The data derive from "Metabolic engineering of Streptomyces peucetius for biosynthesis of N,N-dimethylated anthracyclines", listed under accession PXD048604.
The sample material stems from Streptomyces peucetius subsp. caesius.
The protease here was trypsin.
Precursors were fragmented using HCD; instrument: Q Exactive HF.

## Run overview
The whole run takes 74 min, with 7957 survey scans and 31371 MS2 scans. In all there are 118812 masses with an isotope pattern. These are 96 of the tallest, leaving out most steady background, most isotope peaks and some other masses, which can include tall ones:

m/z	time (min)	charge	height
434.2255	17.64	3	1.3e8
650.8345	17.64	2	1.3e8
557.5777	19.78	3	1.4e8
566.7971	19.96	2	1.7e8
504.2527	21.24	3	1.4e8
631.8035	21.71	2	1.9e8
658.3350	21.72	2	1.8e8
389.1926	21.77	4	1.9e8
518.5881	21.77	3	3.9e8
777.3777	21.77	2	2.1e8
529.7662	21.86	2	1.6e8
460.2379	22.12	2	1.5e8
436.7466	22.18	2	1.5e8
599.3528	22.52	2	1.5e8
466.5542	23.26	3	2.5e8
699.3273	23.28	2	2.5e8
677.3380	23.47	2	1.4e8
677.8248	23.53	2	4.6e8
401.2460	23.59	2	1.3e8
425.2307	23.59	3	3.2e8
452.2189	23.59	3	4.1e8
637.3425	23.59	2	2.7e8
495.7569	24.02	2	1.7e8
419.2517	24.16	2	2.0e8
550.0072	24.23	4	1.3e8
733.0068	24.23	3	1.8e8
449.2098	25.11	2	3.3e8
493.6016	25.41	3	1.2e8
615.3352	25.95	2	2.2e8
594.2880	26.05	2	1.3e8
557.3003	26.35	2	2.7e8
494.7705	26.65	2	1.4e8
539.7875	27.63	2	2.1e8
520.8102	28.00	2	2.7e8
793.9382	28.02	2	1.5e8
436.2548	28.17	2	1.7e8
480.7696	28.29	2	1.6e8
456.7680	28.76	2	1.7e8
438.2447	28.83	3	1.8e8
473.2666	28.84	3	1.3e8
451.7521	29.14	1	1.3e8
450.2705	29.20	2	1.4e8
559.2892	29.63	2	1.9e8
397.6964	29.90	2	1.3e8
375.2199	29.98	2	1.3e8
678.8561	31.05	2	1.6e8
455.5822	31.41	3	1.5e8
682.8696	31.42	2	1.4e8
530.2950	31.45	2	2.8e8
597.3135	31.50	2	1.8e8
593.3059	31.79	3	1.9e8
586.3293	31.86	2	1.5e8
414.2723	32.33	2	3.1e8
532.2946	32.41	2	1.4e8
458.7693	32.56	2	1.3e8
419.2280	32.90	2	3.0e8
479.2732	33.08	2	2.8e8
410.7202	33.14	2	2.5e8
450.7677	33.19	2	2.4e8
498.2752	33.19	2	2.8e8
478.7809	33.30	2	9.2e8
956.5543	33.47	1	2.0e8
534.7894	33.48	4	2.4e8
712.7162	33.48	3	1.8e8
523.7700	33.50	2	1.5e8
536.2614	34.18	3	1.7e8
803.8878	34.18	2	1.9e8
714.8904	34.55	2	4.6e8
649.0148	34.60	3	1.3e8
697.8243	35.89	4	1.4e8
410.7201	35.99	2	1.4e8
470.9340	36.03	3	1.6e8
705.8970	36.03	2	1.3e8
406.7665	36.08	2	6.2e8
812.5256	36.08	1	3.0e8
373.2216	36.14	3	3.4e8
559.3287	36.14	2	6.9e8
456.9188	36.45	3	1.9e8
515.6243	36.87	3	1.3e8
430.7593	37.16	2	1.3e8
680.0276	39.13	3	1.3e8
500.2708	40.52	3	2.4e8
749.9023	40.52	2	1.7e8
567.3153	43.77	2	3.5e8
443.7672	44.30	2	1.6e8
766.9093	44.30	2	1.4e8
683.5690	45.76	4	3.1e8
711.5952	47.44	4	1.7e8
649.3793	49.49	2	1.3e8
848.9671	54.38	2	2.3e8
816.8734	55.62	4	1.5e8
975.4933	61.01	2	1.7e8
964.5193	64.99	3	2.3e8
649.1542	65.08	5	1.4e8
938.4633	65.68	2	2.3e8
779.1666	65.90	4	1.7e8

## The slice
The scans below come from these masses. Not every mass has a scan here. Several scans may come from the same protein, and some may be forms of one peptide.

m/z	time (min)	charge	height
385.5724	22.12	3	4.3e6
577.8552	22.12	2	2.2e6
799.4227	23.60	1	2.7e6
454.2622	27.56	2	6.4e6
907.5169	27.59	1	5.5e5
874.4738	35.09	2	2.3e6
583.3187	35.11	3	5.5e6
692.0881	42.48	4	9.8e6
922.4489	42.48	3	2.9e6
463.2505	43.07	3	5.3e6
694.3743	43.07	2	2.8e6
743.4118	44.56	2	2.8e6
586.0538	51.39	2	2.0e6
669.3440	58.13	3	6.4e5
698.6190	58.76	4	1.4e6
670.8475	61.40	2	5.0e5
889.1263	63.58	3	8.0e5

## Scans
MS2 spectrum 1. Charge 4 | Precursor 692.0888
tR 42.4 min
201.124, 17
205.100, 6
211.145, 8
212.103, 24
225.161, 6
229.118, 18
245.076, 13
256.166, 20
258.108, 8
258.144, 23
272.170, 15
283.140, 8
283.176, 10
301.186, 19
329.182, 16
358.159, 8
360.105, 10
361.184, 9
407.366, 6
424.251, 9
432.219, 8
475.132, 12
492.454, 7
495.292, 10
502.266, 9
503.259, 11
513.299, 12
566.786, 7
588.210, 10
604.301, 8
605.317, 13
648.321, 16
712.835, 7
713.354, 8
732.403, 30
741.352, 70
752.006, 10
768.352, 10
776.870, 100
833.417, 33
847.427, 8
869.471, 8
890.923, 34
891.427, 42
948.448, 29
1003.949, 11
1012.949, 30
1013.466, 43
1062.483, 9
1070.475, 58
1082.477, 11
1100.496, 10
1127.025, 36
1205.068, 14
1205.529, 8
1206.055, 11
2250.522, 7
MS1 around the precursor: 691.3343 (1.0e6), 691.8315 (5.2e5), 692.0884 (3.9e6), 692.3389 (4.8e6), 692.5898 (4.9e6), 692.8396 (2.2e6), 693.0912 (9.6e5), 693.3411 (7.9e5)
Peptide matches:
* LAATGVLDEDDIAGEYERDKTAAGER (near certain)
Peak labels:
361.184	y(3)
432.219	y(4)
503.259	y(5)
604.301	y(6)
732.403	y(7)
847.427	y(8)
502.266	y(9)(2+)
566.786	y(10)(2+)
648.321	y(11)(2+)
712.835	y(12)(2+)
741.352	y(13)(2+)
776.870	y(14)(2+)
833.417	y(15)(2+)
890.923	y(16)(2+)
948.448	y(17)(2+)
1012.949	y(18)(2+)
1070.475	y(19)(2+)
1127.025	y(20)(2+)
1205.068	y(22)(2+)
256.166	b(3)
513.299	b(6)
1100.496	b(11)
768.352	y(14)-17(2+)
1003.949	y(18)-18(2+)
495.292	b(6)-18
201.124	LD-28 internal
229.118	LD internal
245.076	DE internal
258.108	AGE internal
258.144	TGV internal
283.176	KTA-18 internal
301.186	KTA internal
329.182	ATGV internal
358.159	LDE internal
360.105	DED internal
475.132	DEDD internal
891.427	y(16)(2+) iso1

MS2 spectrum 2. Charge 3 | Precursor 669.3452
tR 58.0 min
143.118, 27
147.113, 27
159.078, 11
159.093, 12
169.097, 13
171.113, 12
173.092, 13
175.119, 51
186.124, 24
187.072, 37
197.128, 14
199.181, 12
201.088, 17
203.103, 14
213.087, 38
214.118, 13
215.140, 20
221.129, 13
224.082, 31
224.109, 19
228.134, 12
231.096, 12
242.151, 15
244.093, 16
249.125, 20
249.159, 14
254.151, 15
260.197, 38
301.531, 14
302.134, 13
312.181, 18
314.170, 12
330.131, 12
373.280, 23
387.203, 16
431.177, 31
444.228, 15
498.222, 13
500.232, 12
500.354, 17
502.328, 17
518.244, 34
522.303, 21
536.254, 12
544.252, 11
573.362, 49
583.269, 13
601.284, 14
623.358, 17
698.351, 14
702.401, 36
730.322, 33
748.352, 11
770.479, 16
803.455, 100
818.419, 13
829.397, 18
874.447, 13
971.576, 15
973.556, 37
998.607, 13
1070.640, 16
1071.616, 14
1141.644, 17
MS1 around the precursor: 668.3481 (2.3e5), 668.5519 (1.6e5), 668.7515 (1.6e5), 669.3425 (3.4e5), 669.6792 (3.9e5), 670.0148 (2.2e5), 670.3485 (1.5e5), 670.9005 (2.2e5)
Peptide matches:
* EFKMPDVGEGLTEAEILK (near certain)
Protein: Dihydrolipoamide acetyltransferase component of pyruvate dehydrogenase complex (OGH68_18975, A0ABY6I8K5)
Peak labels:
147.113	y(1)
260.197	y(2)
373.280	y(3)
502.328	y(4)
573.362	y(5)
702.401	y(6)
803.455	y(7)
973.556	y(9)
536.254	b(4)
387.203	b(3)-18
518.244	b(4)-18
730.322	b(6)-18
829.397	b(7)-18
249.125	a(2)
244.093	GEG internal
302.134	TEA internal
314.170	AEI internal
330.131	EAE internal
431.177	TEAE internal
498.222	PDVGE internal

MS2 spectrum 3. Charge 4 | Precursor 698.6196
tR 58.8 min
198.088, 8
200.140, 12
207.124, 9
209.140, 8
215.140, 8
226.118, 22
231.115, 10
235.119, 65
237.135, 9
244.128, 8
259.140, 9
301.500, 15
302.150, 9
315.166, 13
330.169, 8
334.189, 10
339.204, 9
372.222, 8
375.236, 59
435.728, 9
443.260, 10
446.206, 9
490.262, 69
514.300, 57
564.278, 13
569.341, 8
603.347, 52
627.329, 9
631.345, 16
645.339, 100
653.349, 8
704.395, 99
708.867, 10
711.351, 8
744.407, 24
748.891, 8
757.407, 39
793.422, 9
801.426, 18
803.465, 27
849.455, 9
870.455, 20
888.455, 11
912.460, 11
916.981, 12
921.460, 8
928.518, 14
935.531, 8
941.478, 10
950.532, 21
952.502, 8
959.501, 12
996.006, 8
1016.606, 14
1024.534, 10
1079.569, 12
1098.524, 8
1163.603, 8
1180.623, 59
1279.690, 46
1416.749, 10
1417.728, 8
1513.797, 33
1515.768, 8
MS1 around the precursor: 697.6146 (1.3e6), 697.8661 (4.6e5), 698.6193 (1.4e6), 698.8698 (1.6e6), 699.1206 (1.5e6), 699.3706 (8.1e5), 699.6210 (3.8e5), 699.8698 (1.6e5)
Peptide matches:
* KATAAAMVGSAFTAPHVTEFVTIDVTR (toss-up)
* KATAAAMVGSAFTAPHVTEFVTLDVTR (toss-up)
These differ only by I and L, which have the same mass.
Protein: Dihydrolipoamide acetyltransferase component of pyruvate dehydrogenase complex (OGH68_18975, A0ABY6I8K5)
Peak labels under the best match:
375.236	y(3)
490.262	y(4)
603.347	y(5)
704.395	y(6)
803.465	y(7)
950.532	y(8)
1079.569	y(9)
1180.623	y(10)
1279.690	y(11)
1416.749	y(12)
708.867	y(12)(2+)
1513.797	y(13)
757.407	y(13)(2+)
916.981	y(16)(2+)
952.502	y(17)(2+)
996.006	y(18)(2+)
1024.534	y(19)(2+)
200.140	b(2)
372.222	b(4)
443.260	b(5)
514.300	b(6)
645.339	b(7)
744.407	b(8)
801.426	b(9)
888.455	b(10)
959.501	b(11)
921.460	b(19)(2+)
259.140	y(2)-17
1163.603	y(10)-17
631.345	y(11)-18(2+)
748.891	y(13)-17(2+)
627.329	b(7)-18
870.455	b(10)-18
435.728	b(10)-18(2+)
941.478	b(11)-18
912.460	b(19)-18(2+)
207.124	PH-28 internal
209.140	HV-28 internal
215.140	TI internal
226.118	ATA-18 internal
231.115	MV internal
235.119	PH internal
237.135	HV internal
244.128	ATA internal
315.166	ATAA internal
334.189	PHV internal
564.278	PHVTE internal
711.351	PHVTEF internal

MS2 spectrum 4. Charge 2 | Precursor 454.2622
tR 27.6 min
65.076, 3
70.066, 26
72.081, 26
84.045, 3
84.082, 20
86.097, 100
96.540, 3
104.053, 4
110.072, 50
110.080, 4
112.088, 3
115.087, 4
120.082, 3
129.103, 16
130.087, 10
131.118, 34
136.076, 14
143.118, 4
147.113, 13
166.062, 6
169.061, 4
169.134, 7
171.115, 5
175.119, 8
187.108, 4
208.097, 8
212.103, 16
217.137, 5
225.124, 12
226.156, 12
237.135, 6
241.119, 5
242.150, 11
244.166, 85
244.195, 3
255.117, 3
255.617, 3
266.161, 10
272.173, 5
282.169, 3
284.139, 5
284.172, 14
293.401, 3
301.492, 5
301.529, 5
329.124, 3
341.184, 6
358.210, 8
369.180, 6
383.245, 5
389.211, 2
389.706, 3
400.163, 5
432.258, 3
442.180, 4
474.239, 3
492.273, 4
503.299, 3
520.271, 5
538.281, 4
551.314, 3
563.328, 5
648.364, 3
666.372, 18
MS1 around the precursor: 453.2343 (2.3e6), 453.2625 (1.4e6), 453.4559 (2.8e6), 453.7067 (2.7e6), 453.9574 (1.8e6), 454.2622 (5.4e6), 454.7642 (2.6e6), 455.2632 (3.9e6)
Peptide matches:
* LQPWVHK (very likely)
Protein: Dihydrolipoamide acetyltransferase component of pyruvate dehydrogenase complex (OGH68_18975, A0ABY6I8K5)
Peak labels:
147.113	y(1)
284.172	y(2)
666.372	y(5)
242.150	b(2)
129.103	y(1)-18
130.087	y(1)-17
266.161	y(2)-18
225.124	b(2)-17
237.135	VH internal
284.139	PW internal
70.066	imm P
72.081	imm V
84.045	imm Q-17
84.082	imm K-17
86.097	imm L/I
110.072	imm H

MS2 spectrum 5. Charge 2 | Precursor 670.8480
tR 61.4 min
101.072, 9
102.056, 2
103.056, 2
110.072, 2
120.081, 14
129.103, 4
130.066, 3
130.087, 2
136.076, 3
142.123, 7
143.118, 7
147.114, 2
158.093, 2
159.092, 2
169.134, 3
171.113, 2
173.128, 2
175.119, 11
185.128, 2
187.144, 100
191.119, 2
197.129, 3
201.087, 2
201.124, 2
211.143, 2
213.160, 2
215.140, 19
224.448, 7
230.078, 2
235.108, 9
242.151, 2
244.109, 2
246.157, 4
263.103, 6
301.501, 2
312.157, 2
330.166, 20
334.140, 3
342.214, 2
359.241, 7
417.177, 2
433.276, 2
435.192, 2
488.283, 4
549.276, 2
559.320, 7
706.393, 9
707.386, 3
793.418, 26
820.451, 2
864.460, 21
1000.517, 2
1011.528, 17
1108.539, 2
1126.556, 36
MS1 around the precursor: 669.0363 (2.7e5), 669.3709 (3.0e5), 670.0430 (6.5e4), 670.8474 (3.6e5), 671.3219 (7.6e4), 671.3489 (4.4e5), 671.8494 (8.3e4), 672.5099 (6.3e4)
Peptide matches:
* TIDFASFAEIAR (near certain)
Peak labels:
175.119	y(1)
246.157	y(2)
359.241	y(3)
488.283	y(4)
559.320	y(5)
706.393	y(6)
793.418	y(7)
864.460	y(8)
1011.528	y(9)
1126.556	y(10)
215.140	b(2)
330.166	b(3)
158.093	y(1)-17
342.214	y(3)-17
1108.539	y(10)-18
197.129	b(2)-18
312.157	b(3)-18
187.144	a(2)
185.128	IA internal
201.087	AE internal
235.108	SF internal
263.103	DF internal
334.140	DFA internal
435.192	SFAE internal
102.056	imm E
120.081	imm F

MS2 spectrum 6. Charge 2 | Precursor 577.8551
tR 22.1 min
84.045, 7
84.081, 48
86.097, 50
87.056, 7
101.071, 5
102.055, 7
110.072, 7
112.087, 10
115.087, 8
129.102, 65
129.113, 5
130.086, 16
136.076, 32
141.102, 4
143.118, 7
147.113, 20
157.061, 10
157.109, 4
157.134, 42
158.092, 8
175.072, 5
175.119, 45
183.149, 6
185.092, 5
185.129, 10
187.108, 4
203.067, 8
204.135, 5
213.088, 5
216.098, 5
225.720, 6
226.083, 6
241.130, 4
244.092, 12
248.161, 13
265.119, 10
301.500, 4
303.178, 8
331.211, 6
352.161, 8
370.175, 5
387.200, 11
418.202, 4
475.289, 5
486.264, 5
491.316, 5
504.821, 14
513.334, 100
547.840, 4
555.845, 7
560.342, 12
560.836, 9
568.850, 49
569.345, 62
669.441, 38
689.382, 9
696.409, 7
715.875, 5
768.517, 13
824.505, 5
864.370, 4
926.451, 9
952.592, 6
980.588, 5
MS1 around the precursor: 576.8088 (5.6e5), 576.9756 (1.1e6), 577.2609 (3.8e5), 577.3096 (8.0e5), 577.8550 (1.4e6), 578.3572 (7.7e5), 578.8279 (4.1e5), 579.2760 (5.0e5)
Peptide matches:
* ETRVPIKGVR (near certain)
Protein: Dihydrolipoamide acetyltransferase component of pyruvate dehydrogenase complex (OGH68_18975, A0ABY6I8K5)
Peak labels:
175.119	y(1)
331.211	y(3)
669.441	y(6)
768.517	y(7)
513.334	y(9)(2+)
387.200	b(3)
486.264	b(4)
696.409	b(6)
824.505	b(7)
980.588	b(9)
157.109	y(1)-18
158.092	y(1)-17
504.821	y(9)-17(2+)
213.088	b(2)-18
370.175	b(3)-17
102.055	a(1)
952.592	a(9)
568.850	precursor-18(2+)
569.345	precursor-17(2+)
84.045	imm E-18
84.081	imm K-17
86.097	imm L/I
112.087	imm R-17
129.113	imm R

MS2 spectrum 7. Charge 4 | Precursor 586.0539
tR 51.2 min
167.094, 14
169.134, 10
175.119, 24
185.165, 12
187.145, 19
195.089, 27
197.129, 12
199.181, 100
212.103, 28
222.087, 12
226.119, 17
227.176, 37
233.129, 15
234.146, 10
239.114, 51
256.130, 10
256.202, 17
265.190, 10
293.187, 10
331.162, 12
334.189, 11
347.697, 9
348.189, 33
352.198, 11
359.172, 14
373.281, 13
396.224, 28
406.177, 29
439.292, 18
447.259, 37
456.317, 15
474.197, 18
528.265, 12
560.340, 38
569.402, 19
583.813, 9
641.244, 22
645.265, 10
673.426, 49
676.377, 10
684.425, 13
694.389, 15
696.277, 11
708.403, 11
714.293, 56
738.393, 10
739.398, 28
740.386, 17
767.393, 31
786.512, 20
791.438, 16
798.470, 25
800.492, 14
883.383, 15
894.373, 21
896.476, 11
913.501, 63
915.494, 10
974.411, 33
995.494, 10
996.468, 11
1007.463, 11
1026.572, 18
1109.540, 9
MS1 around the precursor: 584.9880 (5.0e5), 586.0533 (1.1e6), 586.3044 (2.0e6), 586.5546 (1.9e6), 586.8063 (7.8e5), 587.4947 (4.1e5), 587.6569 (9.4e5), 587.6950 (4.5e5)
Peptide matches: no confident match

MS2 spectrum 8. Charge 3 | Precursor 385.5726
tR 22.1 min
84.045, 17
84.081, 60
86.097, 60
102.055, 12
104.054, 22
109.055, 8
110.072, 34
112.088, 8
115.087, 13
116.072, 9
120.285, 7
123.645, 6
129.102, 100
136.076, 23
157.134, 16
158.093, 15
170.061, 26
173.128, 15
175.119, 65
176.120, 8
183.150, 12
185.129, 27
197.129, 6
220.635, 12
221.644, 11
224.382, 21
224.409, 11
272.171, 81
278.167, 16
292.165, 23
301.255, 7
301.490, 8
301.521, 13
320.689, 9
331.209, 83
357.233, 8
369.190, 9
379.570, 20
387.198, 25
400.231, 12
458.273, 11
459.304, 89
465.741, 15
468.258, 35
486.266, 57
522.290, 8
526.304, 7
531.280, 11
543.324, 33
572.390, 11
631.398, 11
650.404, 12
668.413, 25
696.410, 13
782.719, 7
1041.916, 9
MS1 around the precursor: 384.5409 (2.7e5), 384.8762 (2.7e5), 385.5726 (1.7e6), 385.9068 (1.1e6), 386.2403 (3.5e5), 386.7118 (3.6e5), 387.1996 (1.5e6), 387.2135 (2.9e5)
The same neutral mass as scan 6, at another charge and at about the same time. Shared peaks include scan 6's b(3), b(4), b(6), y(1) and y(3).
Peptide matches:
* ETRVPIKGVR (near certain)
Protein: Dihydrolipoamide acetyltransferase component of pyruvate dehydrogenase complex (OGH68_18975, A0ABY6I8K5)
Peak labels:
175.119	y(1)
331.209	y(3)
459.304	y(4)
572.390	y(5)
387.198	b(3)
486.266	b(4)
292.165	b(5)(2+)
696.410	b(6)
158.093	y(1)-17
221.644	y(4)-17(2+)
369.190	b(3)-18
468.258	b(4)-18
102.055	a(1)
458.273	a(4)
668.413	a(6)
379.570	precursor-18(3+)
197.129	VP internal
84.045	imm E-18
84.081	imm K-17
86.097	imm L/I
112.088	imm R-17

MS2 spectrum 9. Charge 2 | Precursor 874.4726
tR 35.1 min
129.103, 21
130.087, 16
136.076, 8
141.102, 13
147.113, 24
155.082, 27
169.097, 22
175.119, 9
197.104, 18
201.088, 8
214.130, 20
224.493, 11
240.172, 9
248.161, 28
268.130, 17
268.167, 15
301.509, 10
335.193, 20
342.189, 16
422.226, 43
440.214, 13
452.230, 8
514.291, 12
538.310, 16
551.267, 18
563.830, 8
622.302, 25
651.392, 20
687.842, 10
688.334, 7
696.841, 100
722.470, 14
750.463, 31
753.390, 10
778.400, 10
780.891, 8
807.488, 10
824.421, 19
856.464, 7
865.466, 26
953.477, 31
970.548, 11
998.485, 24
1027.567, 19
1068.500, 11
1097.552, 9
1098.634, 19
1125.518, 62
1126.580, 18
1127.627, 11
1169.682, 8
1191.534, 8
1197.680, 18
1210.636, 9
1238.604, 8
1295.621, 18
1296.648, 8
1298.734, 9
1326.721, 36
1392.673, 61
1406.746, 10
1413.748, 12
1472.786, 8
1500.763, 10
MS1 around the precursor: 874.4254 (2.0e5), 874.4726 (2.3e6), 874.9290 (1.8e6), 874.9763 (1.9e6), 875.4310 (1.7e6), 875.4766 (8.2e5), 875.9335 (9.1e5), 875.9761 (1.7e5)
Peptide matches:
* GRQPVLVGYGVAESSTK (near certain)
Protein: Dihydrolipoamide acetyltransferase component of pyruvate dehydrogenase complex (OGH68_18975, A0ABY6I8K5)
Peak labels:
147.113	y(1)
248.161	y(2)
335.193	y(3)
422.226	y(4)
551.267	y(5)
622.302	y(6)
778.400	y(8)
998.485	y(10)
1097.552	y(11)
1210.636	y(12)
1406.746	y(14)
214.130	b(2)
342.189	b(3)
538.310	b(5)
651.392	b(6)
750.463	b(7)
807.488	b(8)
970.548	b(9)
1027.567	b(10)
514.291	b(10)(2+)
563.830	b(11)(2+)
1197.680	b(12)
1326.721	b(13)
1413.748	b(14)
1500.763	b(15)
129.103	y(1)-18
130.087	y(1)-17
197.104	b(2)-17
722.470	a(7)
1169.682	a(12)
1472.786	a(15)
865.466	precursor-18(2+)
201.088	AE internal
136.076	imm Y
Another precursor seems to contribute: TSPAPGIGDEATTVNYR [z=2] - y(1) 175.119, y(6) 753.390, y(7) 824.421, y(9) 1068.500, y(10) 1125.518, y(11) 1238.604, y(12) 1295.621, y(13) 1392.673

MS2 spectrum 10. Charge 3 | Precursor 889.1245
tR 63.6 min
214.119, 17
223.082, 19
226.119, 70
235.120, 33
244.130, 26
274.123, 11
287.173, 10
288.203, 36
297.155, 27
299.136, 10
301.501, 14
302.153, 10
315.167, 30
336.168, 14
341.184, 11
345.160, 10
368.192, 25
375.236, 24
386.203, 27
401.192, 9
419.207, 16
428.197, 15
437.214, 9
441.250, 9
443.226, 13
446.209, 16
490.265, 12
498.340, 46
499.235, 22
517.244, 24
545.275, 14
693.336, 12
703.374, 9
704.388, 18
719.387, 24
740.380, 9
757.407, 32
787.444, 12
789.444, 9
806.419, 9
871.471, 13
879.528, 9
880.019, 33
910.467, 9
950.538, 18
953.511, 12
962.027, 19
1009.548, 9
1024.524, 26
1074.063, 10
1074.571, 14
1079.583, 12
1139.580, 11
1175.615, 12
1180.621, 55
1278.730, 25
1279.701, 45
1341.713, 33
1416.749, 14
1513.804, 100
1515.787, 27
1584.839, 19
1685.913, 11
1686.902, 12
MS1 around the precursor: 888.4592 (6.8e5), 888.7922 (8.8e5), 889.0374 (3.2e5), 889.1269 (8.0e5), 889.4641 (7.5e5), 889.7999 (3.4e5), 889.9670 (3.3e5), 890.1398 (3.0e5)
Peptide matches:
* ATAAAMVGSAFTAPHVTEFVTLDVTR picked at isotope +2 (likely)
* ATAAAMVGSAFTAPHVTEFVTIDVTR picked at isotope +2 (long shot)
These differ only by I and L, which have the same mass.
Protein: Dihydrolipoamide acetyltransferase component of pyruvate dehydrogenase complex (OGH68_18975, A0ABY6I8K5)
Peak labels under the best match:
375.236	y(3)
490.265	y(4)
704.388	y(6)
950.538	y(8)
1079.583	y(9)
1180.621	y(10)
1279.701	y(11)
1416.749	y(12)
1513.804	y(13)
757.407	y(13)(2+)
1584.839	y(14)
1685.913	y(15)
1024.524	y(19)(2+)
1074.063	y(20)(2+)
1139.580	y(21)(2+)
244.130	b(3)
315.167	b(4)
386.203	b(5)
517.244	b(6)
226.119	b(3)-18
297.155	b(4)-18
368.192	b(5)-18
499.235	b(6)-18
287.173	a(4)
214.119	AAA internal
235.120	PH internal
274.123	AAM internal
302.153	AMV internal
345.160	AAAM internal
1074.571	y(20)(2+) iso1
1686.902	y(15) iso1

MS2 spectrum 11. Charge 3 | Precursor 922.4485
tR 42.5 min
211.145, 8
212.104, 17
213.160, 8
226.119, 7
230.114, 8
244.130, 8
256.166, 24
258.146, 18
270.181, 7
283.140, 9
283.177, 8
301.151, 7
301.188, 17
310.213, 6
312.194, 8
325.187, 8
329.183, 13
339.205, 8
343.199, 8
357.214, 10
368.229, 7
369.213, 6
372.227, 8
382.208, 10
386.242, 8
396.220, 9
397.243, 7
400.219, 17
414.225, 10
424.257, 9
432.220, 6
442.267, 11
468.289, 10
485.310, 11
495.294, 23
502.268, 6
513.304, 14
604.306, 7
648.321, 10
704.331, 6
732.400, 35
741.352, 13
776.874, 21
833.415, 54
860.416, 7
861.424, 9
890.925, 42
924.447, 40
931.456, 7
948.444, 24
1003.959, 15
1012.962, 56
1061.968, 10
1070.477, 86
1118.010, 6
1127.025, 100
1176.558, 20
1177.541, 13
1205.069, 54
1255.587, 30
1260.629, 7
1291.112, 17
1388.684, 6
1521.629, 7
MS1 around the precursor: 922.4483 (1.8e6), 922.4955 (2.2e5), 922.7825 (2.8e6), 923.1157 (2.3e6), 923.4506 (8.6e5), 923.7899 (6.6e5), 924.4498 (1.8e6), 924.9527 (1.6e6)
The same neutral mass as scan 1, at another charge and at about the same time. Shared peaks include that scan's y(14)(2+), y(15)(2+), y(16)(2+), y(17)(2+), y(18)(2+), y(19)(2+), y(20)(2+) and y(22)(2+).
Peptide matches:
* LAATGVLDEDDIAGEYERDKTAAGER (near certain)
Peak labels:
432.220	y(4)
604.306	y(6)
732.400	y(7)
502.268	y(9)(2+)
648.321	y(11)(2+)
741.352	y(13)(2+)
776.874	y(14)(2+)
833.415	y(15)(2+)
890.925	y(16)(2+)
948.444	y(17)(2+)
1012.962	y(18)(2+)
1070.477	y(19)(2+)
1127.025	y(20)(2+)
1176.558	y(21)(2+)
1205.069	y(22)(2+)
1255.587	y(23)(2+)
1291.112	y(24)(2+)
256.166	b(3)
357.214	b(4)
513.304	b(6)
704.331	y(12)-17(2+)
1003.959	y(18)-18(2+)
1061.968	y(19)-17(2+)
1118.010	y(20)-18(2+)
339.205	b(4)-18
396.220	b(5)-18
495.294	b(6)-18
485.310	a(6)
212.104	ATG-18 internal
213.160	VL internal
230.114	ATG internal
244.130	DK internal
258.146	TGV internal
270.181	GVL internal
283.177	KTA-18 internal
301.151	AATG internal
301.188	KTA internal
329.183	ATGV internal
372.227	KTAA internal

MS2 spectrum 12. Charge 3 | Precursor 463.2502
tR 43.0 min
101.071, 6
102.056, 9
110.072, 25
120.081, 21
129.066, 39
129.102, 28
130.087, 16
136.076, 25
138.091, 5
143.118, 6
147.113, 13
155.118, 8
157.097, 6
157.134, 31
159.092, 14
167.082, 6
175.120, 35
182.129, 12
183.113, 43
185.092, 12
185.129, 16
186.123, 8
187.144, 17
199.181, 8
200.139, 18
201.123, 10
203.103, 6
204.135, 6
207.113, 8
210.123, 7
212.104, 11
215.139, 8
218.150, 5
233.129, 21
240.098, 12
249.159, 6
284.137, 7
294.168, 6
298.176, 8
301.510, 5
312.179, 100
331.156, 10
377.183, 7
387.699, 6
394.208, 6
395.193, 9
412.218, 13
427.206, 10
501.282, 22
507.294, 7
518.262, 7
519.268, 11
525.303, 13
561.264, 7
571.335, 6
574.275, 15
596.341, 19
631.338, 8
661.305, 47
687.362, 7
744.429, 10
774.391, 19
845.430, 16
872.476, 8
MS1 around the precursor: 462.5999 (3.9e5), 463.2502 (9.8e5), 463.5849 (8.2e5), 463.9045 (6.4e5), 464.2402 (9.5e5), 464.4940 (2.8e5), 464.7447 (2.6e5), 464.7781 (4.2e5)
Peptide matches:
* QVTTLALSFDHR (near certain)
Protein: Dihydrolipoamide acetyltransferase component of pyruvate dehydrogenase complex (OGH68_18975, A0ABY6I8K5)
Peak labels:
175.120	y(1)
312.179	y(2)
427.206	y(3)
574.275	y(4)
661.305	y(5)
331.156	y(5)(2+)
774.391	y(6)
387.699	y(6)(2+)
845.430	y(7)
294.168	y(2)-18
210.123	b(2)-18
412.218	b(4)-18
525.303	b(5)-18
596.341	b(6)-18
101.071	a(1)
200.139	a(2)
157.134	LA-28 internal
183.113	VT-18 internal
185.092	TT-18 internal
185.129	LA internal
187.144	TL-28 internal
201.123	VT internal
203.103	TT internal
215.139	TL internal
110.072	imm H
120.081	imm F

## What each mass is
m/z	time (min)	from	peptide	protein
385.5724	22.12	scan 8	ETRVPIKGVR	Dihydrolipoamide acetyltransferase component of pyruvate dehydrogenase complex (A0ABY6I8K5)
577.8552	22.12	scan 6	ETRVPIKGVR	Dihydrolipoamide acetyltransferase component of pyruvate dehydrogenase complex (A0ABY6I8K5)
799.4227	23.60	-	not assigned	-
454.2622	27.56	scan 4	LQPWVHK	Dihydrolipoamide acetyltransferase component of pyruvate dehydrogenase complex (A0ABY6I8K5)
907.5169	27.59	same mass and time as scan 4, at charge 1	LQPWVHK	Dihydrolipoamide acetyltransferase component of pyruvate dehydrogenase complex (A0ABY6I8K5)
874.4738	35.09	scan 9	GRQPVLVGYGVAESSTK	Dihydrolipoamide acetyltransferase component of pyruvate dehydrogenase complex (A0ABY6I8K5)
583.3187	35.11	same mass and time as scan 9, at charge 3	GRQPVLVGYGVAESSTK	Dihydrolipoamide acetyltransferase component of pyruvate dehydrogenase complex (A0ABY6I8K5)
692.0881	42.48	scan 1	LAATGVLDEDDIAGEYERDKTAAGER	-
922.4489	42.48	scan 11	LAATGVLDEDDIAGEYERDKTAAGER	-
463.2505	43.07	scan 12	QVTTLALSFDHR	Dihydrolipoamide acetyltransferase component of pyruvate dehydrogenase complex (A0ABY6I8K5)
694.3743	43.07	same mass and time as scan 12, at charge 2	QVTTLALSFDHR	Dihydrolipoamide acetyltransferase component of pyruvate dehydrogenase complex (A0ABY6I8K5)
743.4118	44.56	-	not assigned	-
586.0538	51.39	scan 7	not assigned	-
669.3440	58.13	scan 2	EFKMPDVGEGLTEAEILK	Dihydrolipoamide acetyltransferase component of pyruvate dehydrogenase complex (A0ABY6I8K5)
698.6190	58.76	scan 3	KATAAAMVGSAFTAPHVTEFVTIDVTR (I or L uncertain)	Dihydrolipoamide acetyltransferase component of pyruvate dehydrogenase complex (A0ABY6I8K5)
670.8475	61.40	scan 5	TIDFASFAEIAR	-
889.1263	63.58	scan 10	ATAAAMVGSAFTAPHVTEFVTLDVTR picked at isotope +2 (I or L uncertain)	Dihydrolipoamide acetyltransferase component of pyruvate dehydrogenase complex (A0ABY6I8K5)

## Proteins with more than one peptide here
- Scans 2, 3, 4, 6, 8, 9, 10 and 12: 7 peptides of Dihydrolipoamide acetyltransferase component of pyruvate dehydrogenase complex (OGH68_18975, A0ABY6I8K5). These scans cover residues 11-28, 125-141, 242-278, 420-426 and 433-444 of its 472 residues.